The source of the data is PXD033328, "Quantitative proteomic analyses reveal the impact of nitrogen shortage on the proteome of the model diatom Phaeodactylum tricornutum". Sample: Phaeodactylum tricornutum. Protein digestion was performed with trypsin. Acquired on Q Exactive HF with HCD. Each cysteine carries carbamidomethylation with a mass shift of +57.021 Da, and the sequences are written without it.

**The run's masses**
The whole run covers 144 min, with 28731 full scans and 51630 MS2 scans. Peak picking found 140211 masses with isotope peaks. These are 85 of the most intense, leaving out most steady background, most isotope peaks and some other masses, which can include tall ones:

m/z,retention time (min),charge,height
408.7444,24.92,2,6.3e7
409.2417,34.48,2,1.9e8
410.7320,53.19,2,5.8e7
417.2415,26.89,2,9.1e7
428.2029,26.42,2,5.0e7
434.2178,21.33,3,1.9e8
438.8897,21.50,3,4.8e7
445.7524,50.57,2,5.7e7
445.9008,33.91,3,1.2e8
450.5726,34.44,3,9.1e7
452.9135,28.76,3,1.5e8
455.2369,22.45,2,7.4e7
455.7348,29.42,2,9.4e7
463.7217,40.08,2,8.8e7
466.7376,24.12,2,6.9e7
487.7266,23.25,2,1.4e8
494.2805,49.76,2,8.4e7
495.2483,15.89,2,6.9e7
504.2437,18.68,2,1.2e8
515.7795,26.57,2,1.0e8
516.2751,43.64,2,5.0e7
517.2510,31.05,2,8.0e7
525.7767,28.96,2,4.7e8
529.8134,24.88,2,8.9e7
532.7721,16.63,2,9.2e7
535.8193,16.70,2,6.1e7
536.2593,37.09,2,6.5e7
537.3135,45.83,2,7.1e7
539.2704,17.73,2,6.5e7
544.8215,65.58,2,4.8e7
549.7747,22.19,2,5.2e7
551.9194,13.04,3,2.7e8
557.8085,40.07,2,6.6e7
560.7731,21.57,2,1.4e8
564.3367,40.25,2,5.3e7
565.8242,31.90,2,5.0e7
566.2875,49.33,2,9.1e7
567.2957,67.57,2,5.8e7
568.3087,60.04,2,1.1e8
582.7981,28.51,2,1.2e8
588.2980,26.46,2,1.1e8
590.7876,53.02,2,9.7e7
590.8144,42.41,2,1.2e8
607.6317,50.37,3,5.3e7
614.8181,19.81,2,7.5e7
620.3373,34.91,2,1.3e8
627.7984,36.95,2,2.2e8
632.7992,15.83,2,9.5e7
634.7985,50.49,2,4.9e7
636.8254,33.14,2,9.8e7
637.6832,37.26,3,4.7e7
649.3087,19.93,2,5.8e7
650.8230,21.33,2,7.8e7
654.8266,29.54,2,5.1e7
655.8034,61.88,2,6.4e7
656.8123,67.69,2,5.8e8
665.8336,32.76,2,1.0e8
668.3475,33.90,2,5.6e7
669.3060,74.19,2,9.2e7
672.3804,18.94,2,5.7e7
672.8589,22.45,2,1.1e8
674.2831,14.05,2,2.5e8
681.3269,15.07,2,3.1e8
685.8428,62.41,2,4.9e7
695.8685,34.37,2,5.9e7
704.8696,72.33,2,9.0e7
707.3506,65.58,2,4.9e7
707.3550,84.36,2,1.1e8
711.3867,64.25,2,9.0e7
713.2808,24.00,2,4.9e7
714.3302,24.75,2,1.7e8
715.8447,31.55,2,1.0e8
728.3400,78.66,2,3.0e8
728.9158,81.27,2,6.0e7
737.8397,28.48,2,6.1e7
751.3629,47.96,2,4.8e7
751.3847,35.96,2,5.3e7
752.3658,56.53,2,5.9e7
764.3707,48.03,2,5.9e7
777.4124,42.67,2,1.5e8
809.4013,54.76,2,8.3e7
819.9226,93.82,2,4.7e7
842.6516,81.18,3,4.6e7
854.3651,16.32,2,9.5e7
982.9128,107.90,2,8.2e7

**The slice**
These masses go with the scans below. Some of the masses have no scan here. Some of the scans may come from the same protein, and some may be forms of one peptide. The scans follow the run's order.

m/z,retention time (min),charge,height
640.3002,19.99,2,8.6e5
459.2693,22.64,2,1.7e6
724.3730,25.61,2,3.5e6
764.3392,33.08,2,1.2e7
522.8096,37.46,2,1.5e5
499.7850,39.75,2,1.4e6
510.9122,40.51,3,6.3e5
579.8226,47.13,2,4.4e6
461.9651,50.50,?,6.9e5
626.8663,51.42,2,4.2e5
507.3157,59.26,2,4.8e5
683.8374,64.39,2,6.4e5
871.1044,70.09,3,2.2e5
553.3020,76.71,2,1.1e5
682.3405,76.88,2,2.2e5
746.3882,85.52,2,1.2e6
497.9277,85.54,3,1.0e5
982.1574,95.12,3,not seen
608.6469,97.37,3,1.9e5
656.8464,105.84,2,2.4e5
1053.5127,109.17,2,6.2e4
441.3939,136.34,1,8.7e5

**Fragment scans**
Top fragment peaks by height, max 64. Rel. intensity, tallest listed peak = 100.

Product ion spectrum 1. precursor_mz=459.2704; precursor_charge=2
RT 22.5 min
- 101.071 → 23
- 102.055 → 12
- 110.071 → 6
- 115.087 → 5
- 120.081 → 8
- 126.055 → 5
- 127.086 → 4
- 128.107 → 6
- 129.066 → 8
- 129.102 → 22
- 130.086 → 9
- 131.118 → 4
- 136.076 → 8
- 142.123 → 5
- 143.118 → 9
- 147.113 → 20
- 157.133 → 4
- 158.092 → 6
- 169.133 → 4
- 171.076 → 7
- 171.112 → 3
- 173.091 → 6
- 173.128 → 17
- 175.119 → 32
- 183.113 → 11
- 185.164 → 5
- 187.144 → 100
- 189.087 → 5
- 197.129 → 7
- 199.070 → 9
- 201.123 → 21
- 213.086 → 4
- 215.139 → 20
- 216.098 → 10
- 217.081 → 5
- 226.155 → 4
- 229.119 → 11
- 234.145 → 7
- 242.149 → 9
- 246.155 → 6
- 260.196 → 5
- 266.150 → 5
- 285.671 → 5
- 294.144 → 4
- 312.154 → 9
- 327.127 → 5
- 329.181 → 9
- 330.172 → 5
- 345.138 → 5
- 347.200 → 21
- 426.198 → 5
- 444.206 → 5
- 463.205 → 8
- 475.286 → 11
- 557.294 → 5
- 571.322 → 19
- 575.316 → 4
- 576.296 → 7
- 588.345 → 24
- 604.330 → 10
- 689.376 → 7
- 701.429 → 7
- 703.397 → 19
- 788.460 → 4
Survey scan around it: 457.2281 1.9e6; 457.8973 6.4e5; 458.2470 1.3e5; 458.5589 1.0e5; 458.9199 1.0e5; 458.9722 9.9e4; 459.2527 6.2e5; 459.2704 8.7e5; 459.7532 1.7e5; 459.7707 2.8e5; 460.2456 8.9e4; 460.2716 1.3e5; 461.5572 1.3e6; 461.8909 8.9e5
Candidates:
- TLVETNIK | 99%
From: Small ribosomal subunit protein uS4c (rps4, A0T0H2)
Peak annotations: y1 +K at 147.113 | y2 +I at 260.196 | y4 +TN at 475.286 | y5 +E at 604.330 | y6 +V at 703.397 | b2 +TL at 215.139 | y1-H2O at 129.102 | y1-NH3 at 130.086 | b2-H2O at 197.129 | a2 at 187.144 | ETN-H2O internal at 327.127 | TNI internal at 329.181 | ETN internal at 345.138 | VETN internal at 444.206 | immonium E at 102.055
Probably co-isolated: ESLQITAR, 2+, precursor 459.26. Ions: y1 at 175.119 | b2 at 217.081 | y2 at 246.155 | y3 at 347.200 | y5 at 588.345 | y6 at 701.429 | y7 at 788.460

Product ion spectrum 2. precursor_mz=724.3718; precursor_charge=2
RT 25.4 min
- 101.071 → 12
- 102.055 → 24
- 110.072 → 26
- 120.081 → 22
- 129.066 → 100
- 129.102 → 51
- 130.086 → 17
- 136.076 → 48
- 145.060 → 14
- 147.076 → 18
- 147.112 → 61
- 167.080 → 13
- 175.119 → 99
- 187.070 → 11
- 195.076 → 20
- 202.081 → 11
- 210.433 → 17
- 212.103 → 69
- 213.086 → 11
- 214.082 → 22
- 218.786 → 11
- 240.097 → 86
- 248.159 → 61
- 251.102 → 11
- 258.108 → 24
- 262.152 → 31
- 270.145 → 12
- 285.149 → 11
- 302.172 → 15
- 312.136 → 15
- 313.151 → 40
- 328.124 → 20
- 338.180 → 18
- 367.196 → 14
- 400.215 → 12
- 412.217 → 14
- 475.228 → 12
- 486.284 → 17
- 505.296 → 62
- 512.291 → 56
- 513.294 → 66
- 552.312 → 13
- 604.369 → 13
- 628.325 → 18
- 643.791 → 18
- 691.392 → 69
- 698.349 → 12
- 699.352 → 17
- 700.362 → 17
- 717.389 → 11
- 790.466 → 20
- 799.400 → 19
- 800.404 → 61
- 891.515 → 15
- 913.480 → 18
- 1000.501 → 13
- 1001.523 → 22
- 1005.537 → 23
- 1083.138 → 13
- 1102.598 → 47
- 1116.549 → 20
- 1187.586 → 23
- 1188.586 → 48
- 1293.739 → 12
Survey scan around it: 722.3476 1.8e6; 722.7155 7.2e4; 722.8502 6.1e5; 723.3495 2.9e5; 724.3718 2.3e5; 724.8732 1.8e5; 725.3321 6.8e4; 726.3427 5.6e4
Candidates:
- GSSNPNTVSVGSITK | 99%
From: Large ribosomal subunit protein uL11c (rpl11, A0T0C2)
Peak annotations: y1 +K at 147.112 | y2 +T at 248.159 | y5 +GSI at 505.296 | y6 +V at 604.369 | y7 +S at 691.392 | y8 +V at 790.466 | y9 +T at 891.515 | y11 +PN at 1102.598 | b2 +GS at 145.060 | y1-H2O at 129.102 | y1-NH3 at 130.086 | b3-H2O at 214.082 | b4-H2O at 328.124 | SIT internal at 302.172 | PNT internal at 313.151 | PNTV internal at 412.217

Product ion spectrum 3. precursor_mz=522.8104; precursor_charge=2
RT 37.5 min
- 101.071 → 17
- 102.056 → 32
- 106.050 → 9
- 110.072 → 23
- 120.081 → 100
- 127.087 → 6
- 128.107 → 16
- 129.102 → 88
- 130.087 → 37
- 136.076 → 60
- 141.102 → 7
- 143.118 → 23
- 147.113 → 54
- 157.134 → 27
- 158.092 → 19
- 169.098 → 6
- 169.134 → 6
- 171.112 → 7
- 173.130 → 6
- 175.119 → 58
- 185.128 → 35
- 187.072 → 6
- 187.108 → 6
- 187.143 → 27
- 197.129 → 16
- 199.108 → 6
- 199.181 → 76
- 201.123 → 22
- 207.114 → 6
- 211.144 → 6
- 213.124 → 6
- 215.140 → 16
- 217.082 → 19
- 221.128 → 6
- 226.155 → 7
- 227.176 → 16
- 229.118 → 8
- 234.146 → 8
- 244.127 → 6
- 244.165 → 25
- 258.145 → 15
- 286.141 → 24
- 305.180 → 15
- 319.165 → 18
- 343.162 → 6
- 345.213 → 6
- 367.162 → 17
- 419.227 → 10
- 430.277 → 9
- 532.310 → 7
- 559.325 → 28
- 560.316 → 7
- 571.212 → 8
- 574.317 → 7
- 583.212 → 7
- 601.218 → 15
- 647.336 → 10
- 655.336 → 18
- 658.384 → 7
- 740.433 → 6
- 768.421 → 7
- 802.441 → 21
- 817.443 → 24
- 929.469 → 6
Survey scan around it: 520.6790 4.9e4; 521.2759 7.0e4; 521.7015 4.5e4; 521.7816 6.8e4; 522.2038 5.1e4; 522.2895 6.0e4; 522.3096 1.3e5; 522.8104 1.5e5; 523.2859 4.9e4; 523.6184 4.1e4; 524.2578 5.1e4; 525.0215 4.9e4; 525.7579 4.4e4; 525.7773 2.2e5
Candidates:
- IIAVDINASK via the M+1 peak | 99%
From: S-formylglutathione hydrolase (PHATRDRAFT_17427, B7FP91)
Peak annotations: y1 +K at 147.113 | y2 +S at 234.146 | y3 +A at 305.180 | y4 +N at 419.227 | y5 +I at 532.310 | y6 +D at 647.336 | y8 +AV at 817.443 | b2 +II at 227.176 | y1-H2O at 129.102 | y1-NH3 at 130.087 | y5-NH3^2 at 258.145 | a2 at 199.181 | AVD internal at 286.141 | DIN internal at 343.162

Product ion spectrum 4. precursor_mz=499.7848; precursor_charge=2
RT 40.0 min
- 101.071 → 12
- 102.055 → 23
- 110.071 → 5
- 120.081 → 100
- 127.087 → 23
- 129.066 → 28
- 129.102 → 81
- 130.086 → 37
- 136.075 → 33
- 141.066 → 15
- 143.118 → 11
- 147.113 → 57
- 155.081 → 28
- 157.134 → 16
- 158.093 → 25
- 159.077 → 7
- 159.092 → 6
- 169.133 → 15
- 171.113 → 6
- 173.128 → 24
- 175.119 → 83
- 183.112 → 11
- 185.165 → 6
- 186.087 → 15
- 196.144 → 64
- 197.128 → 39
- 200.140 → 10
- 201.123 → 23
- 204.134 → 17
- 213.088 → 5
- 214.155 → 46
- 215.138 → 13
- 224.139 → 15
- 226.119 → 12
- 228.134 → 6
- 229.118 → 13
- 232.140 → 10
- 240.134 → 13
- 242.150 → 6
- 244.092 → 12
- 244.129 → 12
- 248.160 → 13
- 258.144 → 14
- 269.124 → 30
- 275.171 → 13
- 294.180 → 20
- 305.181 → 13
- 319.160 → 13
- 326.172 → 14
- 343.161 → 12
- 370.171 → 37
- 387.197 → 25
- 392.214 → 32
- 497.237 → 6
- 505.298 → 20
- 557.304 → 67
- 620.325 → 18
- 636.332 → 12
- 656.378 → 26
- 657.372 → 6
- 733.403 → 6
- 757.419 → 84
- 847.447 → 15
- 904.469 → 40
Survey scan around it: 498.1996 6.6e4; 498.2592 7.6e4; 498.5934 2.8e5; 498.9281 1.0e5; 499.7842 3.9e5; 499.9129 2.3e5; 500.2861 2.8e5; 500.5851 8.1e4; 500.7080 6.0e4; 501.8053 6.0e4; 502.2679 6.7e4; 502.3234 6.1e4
Candidates:
- QITVGLPDR | 99%
From: ATP-dependent zinc metalloprotease FtsH (ftsH, A0A6B9XNC3)
Peak annotations: y1 +R at 175.119 | y3 +PD at 387.197 | y5 +GL at 557.304 | y6 +V at 656.378 | y7 +T at 757.419 | b2 +QI at 242.150 | y1-NH3 at 158.093 | y3-NH3 at 370.171 | b2-H2O at 224.139 | b3-NH3 at 326.172 | a1 at 101.071 | a2 at 214.155 | TVG-H2O internal at 240.134 | TVG internal at 258.144

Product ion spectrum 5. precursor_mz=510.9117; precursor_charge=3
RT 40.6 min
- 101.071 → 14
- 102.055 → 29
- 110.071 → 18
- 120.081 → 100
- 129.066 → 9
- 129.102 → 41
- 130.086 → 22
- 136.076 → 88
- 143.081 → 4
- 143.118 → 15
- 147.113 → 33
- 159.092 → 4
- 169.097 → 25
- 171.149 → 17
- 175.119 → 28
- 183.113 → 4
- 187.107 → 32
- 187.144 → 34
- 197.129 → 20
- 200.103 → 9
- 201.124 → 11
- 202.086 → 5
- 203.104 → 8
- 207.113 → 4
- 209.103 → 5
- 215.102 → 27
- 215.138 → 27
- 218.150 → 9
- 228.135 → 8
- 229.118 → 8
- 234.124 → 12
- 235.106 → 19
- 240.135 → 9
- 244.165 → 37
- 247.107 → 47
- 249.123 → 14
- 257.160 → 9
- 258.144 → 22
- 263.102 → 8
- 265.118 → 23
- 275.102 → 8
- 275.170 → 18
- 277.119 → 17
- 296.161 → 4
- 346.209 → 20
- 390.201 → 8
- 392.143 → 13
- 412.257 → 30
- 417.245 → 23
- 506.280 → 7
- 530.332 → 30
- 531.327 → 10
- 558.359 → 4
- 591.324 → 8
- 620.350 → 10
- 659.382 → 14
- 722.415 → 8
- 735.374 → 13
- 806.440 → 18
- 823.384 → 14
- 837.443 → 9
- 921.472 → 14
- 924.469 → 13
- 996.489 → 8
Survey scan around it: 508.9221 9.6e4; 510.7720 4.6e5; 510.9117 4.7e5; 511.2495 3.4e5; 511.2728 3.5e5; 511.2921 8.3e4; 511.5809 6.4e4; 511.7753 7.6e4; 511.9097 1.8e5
Candidates:
- EYEINFDAHPAPK | 99%
From: ATP-dependent zinc metalloprotease FtsH (ftsH, A0A6B9XNC3)
Peak annotations: y1 +K at 147.113 | y2 +P at 244.165 | y4 +PA at 412.257 | y6 +AH at 620.350 | y7 +D at 735.374 | y9 +NF at 996.489 | y1-H2O at 129.102 | y1-NH3 at 130.086 | b2-H2O at 275.102 | a1 at 102.055 | a2 at 265.118 | immonium H at 110.071 | immonium F at 120.081 | immonium Y at 136.076

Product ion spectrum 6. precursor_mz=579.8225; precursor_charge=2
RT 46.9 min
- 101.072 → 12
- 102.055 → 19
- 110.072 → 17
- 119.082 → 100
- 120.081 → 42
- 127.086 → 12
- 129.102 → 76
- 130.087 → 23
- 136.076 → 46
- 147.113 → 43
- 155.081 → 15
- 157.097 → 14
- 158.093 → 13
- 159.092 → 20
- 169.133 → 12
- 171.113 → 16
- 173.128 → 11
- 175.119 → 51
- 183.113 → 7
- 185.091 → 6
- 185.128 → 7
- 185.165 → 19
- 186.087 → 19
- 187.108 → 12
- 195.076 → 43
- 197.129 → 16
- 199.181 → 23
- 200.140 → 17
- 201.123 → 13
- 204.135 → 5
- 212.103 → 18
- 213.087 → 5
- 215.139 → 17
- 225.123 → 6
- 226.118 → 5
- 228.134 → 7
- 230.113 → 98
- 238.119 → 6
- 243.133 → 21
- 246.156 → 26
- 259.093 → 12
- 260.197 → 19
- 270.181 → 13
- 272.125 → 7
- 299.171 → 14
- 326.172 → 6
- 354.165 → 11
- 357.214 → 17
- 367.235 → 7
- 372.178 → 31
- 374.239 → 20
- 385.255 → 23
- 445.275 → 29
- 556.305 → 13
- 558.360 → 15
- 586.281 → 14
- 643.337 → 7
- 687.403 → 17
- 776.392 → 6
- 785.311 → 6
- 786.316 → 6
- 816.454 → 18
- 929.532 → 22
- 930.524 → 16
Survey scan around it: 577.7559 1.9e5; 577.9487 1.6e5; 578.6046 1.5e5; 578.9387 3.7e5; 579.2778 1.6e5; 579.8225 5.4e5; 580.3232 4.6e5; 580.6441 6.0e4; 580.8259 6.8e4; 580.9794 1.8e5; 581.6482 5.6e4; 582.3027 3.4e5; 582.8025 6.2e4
Candidates:
- TQLEEIANIK | 99%
From: Large ribosomal subunit protein uL11c (rpl11, A0T0C2)
Peak annotations: y1 +K at 147.113 | y2 +I at 260.197 | y3 +N at 374.239 | y4 +A at 445.275 | y5 +I at 558.360 | y6 +E at 687.403 | y8 +LE at 929.532 | b2 +TQ at 230.113 | y1-H2O at 129.102 | y1-NH3 at 130.087 | y3-NH3 at 357.214 | b2-H2O at 212.103 | b2-NH3 at 213.087 | b3-NH3 at 326.172 | IAN internal at 299.171 | LEE-H2O internal at 354.165 | LEE internal at 372.178 | immonium Q at 101.072 | immonium E at 102.055

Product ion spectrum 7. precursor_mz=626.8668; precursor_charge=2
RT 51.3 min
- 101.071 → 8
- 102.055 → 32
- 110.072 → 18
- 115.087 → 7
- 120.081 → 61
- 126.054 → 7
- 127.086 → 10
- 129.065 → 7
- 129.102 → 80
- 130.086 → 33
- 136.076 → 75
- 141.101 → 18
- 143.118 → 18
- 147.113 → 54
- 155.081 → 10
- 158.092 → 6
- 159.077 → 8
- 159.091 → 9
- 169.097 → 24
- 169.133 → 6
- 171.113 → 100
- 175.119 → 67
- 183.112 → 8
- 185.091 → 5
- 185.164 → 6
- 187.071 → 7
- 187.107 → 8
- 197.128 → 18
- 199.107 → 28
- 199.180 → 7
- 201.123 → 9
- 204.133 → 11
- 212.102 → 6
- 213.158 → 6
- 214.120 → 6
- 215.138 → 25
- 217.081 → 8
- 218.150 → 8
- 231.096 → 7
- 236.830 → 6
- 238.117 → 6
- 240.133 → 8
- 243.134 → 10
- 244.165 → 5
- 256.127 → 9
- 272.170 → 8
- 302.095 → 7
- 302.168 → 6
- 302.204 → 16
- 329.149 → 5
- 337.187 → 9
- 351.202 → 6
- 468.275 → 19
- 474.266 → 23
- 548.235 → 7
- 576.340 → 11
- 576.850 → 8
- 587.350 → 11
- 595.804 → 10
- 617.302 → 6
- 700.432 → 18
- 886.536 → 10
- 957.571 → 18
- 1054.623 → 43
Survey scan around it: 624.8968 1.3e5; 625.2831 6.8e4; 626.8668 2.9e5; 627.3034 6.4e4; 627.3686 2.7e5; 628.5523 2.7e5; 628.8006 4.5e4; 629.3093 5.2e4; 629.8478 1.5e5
Candidates:
- TPPASVLLANAAK | 99%
From: Large ribosomal subunit protein uL11c (rpl11, A0T0C2)
Peak annotations: y1 +K at 147.113 | y2 +A at 218.150 | y5 +ANA at 474.266 | y6 +L at 587.350 | y7 +L at 700.432 | y9 +SV at 886.536 | y10 +A at 957.571 | y11 +P at 1054.623 | y12^2 +P at 576.340 | b2 +TP at 199.107 | y1-H2O at 129.102 | y1-NH3 at 130.086 | y2-NH3 at 201.123 | a2 at 171.113 | PAS-H2O internal at 238.117 | PAS internal at 256.127

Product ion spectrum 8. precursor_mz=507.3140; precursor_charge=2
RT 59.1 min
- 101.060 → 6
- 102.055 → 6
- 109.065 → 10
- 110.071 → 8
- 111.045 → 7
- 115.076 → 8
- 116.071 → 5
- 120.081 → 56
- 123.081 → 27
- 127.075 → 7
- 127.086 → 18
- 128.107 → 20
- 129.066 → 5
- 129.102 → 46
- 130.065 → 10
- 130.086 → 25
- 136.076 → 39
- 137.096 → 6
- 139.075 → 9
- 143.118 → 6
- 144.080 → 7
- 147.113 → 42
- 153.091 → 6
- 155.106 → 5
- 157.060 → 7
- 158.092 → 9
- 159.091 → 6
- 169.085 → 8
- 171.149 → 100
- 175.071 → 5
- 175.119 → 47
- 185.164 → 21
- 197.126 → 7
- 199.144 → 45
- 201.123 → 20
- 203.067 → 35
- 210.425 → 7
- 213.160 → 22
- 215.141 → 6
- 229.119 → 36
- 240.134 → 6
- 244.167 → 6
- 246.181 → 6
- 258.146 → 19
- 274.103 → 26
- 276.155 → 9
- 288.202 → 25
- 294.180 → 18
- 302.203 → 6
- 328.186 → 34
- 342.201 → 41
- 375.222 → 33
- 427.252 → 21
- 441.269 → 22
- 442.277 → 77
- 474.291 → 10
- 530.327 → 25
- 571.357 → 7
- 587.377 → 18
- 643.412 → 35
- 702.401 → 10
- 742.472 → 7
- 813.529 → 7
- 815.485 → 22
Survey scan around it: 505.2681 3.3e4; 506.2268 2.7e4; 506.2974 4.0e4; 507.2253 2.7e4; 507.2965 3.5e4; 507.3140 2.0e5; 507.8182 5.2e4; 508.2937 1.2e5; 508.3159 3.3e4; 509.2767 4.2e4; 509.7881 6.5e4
Candidates:
- VVIDLVVEK | 99%
From: ATP-dependent zinc metalloprotease FtsH (ftsH, A0A6B9XNC3)
Peak annotations: y1 +K at 147.113 | y2 +E at 276.155 | y3 +V at 375.222 | y4 +V at 474.291 | y5 +L at 587.377 | y6 +D at 702.401 | y7 +I at 815.485 | b2 +VV at 199.144 | b4 +ID at 427.252 | y1-H2O at 129.102 | y1-NH3 at 130.086 | y2-H2O at 258.146 | a2 at 171.149 | VID internal at 328.186 | IDL internal at 342.201 | VIDL internal at 441.269 | immonium E at 102.055

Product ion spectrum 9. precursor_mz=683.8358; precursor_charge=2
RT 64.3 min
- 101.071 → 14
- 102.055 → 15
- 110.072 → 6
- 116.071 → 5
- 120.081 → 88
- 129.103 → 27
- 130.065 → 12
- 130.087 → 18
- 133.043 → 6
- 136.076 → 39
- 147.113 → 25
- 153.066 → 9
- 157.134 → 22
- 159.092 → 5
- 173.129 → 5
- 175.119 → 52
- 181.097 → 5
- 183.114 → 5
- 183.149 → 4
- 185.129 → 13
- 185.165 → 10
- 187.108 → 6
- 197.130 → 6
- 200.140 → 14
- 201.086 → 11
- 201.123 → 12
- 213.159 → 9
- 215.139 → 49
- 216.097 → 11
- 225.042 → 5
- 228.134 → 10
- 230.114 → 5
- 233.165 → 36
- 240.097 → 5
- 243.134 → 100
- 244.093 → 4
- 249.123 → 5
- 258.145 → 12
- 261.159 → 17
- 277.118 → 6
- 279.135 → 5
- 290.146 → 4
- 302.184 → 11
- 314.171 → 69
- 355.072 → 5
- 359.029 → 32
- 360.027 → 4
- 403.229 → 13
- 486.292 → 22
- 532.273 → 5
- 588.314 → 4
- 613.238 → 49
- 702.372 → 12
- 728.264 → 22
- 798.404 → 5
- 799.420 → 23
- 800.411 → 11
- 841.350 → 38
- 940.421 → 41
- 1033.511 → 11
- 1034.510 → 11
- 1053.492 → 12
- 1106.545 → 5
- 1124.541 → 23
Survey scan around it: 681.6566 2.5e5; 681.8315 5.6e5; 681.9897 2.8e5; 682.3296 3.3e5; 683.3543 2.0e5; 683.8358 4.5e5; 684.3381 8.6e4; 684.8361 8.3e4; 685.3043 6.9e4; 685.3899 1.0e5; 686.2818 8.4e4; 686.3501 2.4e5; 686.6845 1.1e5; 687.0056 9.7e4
Candidates:
- LEAIVLDYCDR | 99%
From: Small ribosomal subunit protein uS4c (rps4, A0T0H2)
Peak annotations: y1 +R at 175.119 | y2 +D at 290.146 | y4 +YC at 613.238 | y5 +D at 728.264 | y6 +L at 841.350 | y7 +V at 940.421 | y9 +AI at 1124.541 | b2 +LE at 243.134 | b3 +A at 314.171 | a2 at 215.139 | AI-CO internal at 157.134 | AI internal at 185.129 | IV-CO internal at 185.165 | EA internal at 201.086 | IV internal at 213.159 | immonium E at 102.055 | immonium C(cam) at 133.043 | immonium Y at 136.076

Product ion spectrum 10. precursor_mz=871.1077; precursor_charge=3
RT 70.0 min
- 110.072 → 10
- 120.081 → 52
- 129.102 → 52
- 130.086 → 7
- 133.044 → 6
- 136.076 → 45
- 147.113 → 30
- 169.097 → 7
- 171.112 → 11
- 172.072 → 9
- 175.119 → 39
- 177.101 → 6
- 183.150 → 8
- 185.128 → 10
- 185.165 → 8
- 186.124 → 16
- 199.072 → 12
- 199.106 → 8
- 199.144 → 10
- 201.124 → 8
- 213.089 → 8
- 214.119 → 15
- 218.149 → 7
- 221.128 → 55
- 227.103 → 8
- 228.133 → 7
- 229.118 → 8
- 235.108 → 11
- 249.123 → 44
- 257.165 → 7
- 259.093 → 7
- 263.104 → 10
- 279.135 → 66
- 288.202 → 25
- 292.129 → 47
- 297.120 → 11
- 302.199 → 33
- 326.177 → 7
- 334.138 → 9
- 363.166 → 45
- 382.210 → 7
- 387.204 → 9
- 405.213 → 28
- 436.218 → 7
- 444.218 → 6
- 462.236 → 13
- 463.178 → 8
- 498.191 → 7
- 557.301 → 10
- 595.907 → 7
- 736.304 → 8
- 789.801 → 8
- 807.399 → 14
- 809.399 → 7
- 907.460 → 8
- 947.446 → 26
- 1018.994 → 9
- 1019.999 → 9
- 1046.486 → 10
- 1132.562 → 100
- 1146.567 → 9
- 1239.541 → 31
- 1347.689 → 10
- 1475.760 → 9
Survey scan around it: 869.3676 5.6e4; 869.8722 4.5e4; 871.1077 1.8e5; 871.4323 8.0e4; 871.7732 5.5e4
Candidates:
- TFNVIGFEEVQSKPEVSANVSSSR | 90%
From: ATP-dependent zinc metalloprotease FtsH (ftsH, A0A6B9XNC3)
Peak annotations: y1 +R at 175.119 | y4 +SSS at 436.218 | y8 at 807.399 | y11 +PEV at 1132.562 | y13 +SK at 1347.689 | y14 +Q at 1475.760 | y19^2 at 1018.994 | b2 +TF at 249.123 | b3 +N at 363.166 | b4 +V at 462.236 | b4-H2O at 444.218 | b5-H2O at 557.301 | a2 at 221.128 | GFE internal at 334.138 | immonium F at 120.081

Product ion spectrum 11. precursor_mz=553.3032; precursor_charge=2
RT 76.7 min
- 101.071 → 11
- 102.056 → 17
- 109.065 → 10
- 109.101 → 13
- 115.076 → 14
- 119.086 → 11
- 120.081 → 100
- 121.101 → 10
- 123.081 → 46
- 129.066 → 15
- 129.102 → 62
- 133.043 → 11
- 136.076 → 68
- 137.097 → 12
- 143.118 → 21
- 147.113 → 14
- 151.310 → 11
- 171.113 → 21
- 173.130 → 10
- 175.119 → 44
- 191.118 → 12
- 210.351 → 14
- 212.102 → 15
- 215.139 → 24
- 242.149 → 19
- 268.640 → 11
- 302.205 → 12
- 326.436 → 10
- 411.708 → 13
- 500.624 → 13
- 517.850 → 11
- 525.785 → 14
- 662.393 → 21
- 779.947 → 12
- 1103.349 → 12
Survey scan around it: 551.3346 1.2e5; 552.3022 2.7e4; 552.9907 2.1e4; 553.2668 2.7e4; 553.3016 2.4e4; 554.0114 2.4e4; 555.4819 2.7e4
Candidates: unknown

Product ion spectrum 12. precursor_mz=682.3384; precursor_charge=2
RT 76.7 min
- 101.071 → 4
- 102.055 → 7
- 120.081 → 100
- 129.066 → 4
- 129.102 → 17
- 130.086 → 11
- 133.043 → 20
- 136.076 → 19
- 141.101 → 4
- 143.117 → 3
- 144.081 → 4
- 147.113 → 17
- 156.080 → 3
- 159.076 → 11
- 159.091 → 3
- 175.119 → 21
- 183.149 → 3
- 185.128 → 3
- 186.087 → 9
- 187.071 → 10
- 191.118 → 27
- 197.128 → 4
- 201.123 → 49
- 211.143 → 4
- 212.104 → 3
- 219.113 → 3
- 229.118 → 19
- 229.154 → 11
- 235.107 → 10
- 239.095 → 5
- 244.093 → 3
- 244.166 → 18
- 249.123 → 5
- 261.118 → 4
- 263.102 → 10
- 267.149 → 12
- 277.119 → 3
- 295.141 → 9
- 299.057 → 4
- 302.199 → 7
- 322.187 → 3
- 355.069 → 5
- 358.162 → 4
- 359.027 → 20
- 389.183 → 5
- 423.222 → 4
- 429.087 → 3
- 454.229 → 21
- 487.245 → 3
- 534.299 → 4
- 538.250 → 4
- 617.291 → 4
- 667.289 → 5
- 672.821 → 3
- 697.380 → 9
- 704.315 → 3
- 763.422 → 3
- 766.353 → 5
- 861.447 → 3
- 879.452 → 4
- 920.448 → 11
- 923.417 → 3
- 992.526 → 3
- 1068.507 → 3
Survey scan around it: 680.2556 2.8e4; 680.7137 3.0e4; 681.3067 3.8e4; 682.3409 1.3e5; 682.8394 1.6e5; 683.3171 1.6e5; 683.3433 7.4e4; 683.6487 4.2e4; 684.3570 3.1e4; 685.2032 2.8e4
Candidates:
- DAGQLLVEDFEK | 99%
From: S-formylglutathione hydrolase (PHATRDRAFT_17427, B7FP91)
Peak annotations: y1 +K at 147.113 | y3 +FE at 423.222 | y4 +D at 538.250 | y5 +E at 667.289 | y6 +V at 766.353 | y7 +L at 879.452 | y8 +L at 992.526 | b2 +DA at 187.071 | b3 +G at 244.093 | b7 at 697.380 | y1-H2O at 129.102 | y1-NH3 at 130.086 | y7-H2O at 861.447 | a2 at 159.076 | immonium Q at 101.071 | immonium E at 102.055 | immonium F at 120.081

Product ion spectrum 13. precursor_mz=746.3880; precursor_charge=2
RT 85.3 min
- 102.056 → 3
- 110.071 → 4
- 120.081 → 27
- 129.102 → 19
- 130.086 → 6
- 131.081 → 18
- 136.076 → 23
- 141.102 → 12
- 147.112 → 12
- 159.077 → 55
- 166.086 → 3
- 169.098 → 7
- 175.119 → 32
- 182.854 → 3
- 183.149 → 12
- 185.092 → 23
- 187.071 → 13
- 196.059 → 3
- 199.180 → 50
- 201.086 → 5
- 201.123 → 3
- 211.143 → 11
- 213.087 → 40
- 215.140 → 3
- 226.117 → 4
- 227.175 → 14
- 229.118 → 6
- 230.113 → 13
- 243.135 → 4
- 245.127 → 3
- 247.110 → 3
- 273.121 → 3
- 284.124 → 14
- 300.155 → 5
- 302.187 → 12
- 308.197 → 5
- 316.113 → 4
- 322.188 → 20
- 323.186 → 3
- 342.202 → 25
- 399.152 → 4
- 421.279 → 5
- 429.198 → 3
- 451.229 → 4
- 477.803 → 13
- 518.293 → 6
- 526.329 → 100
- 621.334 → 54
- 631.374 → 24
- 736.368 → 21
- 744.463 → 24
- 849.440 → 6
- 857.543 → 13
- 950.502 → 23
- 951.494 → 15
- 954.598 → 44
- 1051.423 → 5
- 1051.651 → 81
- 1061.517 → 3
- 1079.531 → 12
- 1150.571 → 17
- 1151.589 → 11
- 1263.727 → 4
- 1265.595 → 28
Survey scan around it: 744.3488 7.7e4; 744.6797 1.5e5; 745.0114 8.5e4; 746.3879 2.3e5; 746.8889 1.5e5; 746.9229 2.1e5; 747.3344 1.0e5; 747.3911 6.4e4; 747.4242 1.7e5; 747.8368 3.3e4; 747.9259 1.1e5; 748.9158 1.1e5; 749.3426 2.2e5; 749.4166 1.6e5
Candidates:
- LLDAETIDGLEFR | 99%
From: ATP-dependent zinc metalloprotease FtsH (ftsH, A0A6B9XNC3)
Peak annotations: y1 +R at 175.119 | y2 +F at 322.188 | y3 +E at 451.229 | y5 +GL at 621.334 | y6 +D at 736.368 | y7 +I at 849.440 | y8 +T at 950.502 | y9 +E at 1079.531 | y10 +A at 1150.571 | y11 +D at 1265.595 | b2 +LL at 227.175 | b3 +D at 342.202 | y9-H2O at 1061.517 | a2 at 199.180 | LDA internal at 300.155 | DAE internal at 316.113 | LDAE internal at 429.198 | immonium E at 102.056 | immonium F at 120.081
Probably co-isolated: SAAPDPPLILTLER, 2+, precursor 746.92. Ions: b2 at 159.077 | b3 at 230.113 | y4 at 518.293 | y5 at 631.374 | y6 at 744.463 | y7 at 857.543 | y8 at 954.598 | y9 at 1051.651 | y11 at 1263.727

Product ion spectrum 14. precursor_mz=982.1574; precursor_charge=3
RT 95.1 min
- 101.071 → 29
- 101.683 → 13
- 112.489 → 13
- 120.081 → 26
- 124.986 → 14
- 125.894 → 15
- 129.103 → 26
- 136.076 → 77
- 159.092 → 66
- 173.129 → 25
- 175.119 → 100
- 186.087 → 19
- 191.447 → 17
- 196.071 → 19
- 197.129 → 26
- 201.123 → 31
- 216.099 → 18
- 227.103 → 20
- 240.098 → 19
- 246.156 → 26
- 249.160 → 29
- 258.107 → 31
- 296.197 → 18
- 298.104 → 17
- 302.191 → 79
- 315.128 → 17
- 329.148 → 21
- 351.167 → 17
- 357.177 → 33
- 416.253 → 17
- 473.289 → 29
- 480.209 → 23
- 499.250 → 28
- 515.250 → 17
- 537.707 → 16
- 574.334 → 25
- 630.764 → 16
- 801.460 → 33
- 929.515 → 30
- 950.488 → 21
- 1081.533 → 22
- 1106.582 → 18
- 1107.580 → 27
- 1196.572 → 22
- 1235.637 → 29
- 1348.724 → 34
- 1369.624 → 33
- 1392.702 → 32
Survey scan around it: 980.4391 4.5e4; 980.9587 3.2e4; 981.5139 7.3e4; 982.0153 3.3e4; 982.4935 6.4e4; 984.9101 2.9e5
Candidates:
- AAEQVVFGDPEITTGASNDLQQVTNIAR | 90%
From: ATP-dependent zinc metalloprotease FtsH (ftsH, A0A6B9XNC3)
Peak annotations: y1 +R at 175.119 | y2 +A at 246.156 | y5 +TNI at 574.334 | y7 +QV at 801.460 | y8 +Q at 929.515 | b5 at 499.250 | y26-H2O^2 at 1392.702 | GAS internal at 216.099 | AEQ internal at 329.148 | EQV internal at 357.177 | immonium Q at 101.071 | immonium F at 120.081

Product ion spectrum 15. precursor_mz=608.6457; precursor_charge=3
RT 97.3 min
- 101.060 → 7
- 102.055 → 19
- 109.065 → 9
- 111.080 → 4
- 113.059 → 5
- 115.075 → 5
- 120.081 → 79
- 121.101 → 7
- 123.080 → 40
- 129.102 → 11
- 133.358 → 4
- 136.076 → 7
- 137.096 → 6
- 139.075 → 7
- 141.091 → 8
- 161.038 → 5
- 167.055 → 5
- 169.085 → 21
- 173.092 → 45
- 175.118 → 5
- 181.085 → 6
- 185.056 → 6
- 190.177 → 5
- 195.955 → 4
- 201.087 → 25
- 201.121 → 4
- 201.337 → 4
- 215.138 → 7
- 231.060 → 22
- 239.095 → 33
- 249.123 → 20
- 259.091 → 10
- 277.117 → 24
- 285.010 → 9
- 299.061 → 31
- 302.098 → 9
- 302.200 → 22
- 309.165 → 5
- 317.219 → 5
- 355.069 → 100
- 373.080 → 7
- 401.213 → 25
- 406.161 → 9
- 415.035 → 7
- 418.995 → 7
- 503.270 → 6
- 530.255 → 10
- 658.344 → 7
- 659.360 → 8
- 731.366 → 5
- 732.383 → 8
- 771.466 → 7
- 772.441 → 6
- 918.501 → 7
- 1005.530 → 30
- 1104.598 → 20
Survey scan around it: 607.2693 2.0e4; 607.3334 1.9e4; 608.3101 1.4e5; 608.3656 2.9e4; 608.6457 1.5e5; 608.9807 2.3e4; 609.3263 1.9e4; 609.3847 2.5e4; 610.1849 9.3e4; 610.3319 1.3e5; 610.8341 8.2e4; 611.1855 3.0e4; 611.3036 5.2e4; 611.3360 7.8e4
Candidates:
- AEFEEIVSFLKEPER via the M+1 peak | 99%
From: ATP-dependent zinc metalloprotease FtsH (ftsH, A0A6B9XNC3)
Peak annotations: y1 +R at 175.118 | y3 +PE at 401.213 | y4 +E at 530.255 | y5 +K at 658.344 | y7 +FL at 918.501 | y8 +S at 1005.530 | y8^2 at 503.270 | y9 +V at 1104.598 | b2 +AE at 201.087 | a2 at 173.092 | EFE internal at 406.161 | immonium E at 102.055 | immonium F at 120.081

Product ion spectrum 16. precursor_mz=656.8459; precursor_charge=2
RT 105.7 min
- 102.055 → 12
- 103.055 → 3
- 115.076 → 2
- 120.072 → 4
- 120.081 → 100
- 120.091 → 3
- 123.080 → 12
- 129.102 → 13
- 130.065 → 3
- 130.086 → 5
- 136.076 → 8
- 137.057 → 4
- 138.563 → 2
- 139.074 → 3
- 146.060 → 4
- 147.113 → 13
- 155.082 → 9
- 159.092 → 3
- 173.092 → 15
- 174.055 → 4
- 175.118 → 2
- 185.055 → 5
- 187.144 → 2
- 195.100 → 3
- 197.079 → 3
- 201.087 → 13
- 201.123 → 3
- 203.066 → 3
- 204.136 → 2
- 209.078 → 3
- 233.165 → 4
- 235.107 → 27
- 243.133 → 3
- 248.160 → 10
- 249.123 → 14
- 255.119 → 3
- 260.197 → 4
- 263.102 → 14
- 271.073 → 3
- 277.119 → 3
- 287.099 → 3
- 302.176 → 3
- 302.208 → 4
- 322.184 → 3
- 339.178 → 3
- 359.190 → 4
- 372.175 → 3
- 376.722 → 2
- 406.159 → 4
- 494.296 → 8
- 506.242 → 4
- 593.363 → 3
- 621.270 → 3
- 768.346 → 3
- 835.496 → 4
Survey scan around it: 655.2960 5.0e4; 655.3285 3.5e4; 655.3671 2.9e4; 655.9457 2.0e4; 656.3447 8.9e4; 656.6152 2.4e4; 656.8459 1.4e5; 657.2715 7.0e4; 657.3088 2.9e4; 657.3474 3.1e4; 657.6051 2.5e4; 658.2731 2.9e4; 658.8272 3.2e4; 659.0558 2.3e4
Candidates:
- AEFEEIVSFLK via the M+1 peak | 99%
From: ATP-dependent zinc metalloprotease FtsH (ftsH, A0A6B9XNC3)
Peak annotations: y1 +K at 147.113 | y2 +L at 260.197 | y4 +SF at 494.296 | y5 +V at 593.363 | y7 +EI at 835.496 | b2 +AE at 201.087 | y1-H2O at 129.102 | y1-NH3 at 130.086 | a2 at 173.092 | SF internal at 235.107 | EI internal at 243.133 | EF-CO internal at 249.123 | EF internal at 277.119 | EEI internal at 372.175 | EFE internal at 406.159 | immonium E at 102.055 | immonium F at 120.081

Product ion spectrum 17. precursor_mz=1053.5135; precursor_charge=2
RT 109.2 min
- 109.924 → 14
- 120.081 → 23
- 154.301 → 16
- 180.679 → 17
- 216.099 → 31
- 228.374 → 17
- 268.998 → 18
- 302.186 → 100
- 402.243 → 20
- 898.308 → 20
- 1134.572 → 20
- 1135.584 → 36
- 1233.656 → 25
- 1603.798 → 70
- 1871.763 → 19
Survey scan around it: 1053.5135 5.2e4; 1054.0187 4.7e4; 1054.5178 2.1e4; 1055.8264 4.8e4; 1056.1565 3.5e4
Candidates:
- ASENTPCIVFIDEIDAVGR | 60%
From: ATP-dependent zinc metalloprotease FtsH (ftsH, A0A6B9XNC3), if the peptide is right
Peak annotations: y4 at 402.243 | y10 at 1134.572 | y11 +V at 1233.656 | y14 +PCI at 1603.798 | immonium F at 120.081

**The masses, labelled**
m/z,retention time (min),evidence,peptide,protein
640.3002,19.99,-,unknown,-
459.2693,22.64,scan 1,TLVETNIK,rps4
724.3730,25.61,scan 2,GSSNPNTVSVGSITK,rpl11
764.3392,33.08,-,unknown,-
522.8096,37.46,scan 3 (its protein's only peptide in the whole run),IIAVDINASK via the M+1 peak,S-formylglutathione hydrolase (B7FP91) (rests on one peptide)
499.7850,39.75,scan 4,QITVGLPDR,ftsH
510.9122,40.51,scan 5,EYEINFDAHPAPK,ftsH
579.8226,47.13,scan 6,TQLEEIANIK,rpl11
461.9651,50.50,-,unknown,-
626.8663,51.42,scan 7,TPPASVLLANAAK,rpl11
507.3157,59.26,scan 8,VVIDLVVEK,ftsH
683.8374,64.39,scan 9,LEAIVLDYCDR,rps4
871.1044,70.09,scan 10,TFNVIGFEEVQSKPEVSANVSSSR,ftsH
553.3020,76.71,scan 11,unknown,-
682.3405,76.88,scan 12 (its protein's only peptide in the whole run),DAGQLLVEDFEK,S-formylglutathione hydrolase (B7FP91) (rests on one peptide)
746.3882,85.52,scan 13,LLDAETIDGLEFR,ftsH
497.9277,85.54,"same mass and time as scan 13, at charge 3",LLDAETIDGLEFR,ftsH
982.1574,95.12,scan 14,AAEQVVFGDPEITTGASNDLQQVTNIAR,ftsH
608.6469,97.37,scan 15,AEFEEIVSFLKEPER via the M+1 peak,ftsH
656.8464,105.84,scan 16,AEFEEIVSFLK via the M+1 peak,ftsH
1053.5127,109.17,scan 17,ASENTPCIVFIDEIDAVGR (uncertain),"ftsH, if the peptide is right"
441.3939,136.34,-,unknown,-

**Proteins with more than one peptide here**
- Scans 1 and 9: 2 peptides of Small ribosomal subunit protein uS4c (rps4, A0T0H2). These scans cover residues 149-156 and 174-184 of its 203 residues.
- Scans 2, 6 and 7: 3 peptides of Large ribosomal subunit protein uL11c (rpl11, A0T0C2). These scans cover residues 72-84 and 88-112 of its 141 residues.
- Scans 3 and 12: 2 peptides of S-formylglutathione hydrolase (PHATRDRAFT_17427, B7FP91). These scans cover residues 245-256 and 538-547 of its 695 residues.
- Scans 4, 5, 8, 10, 13, 14, 15 and 16: 8 peptides of ATP-dependent zinc metalloprotease FtsH (ftsH, A0A6B9XNC3). These scans cover residues 25-48, 108-120, 190-204, 344-352, 501-528 and 590-611 of its 624 residues. Scan 17 may belong here too.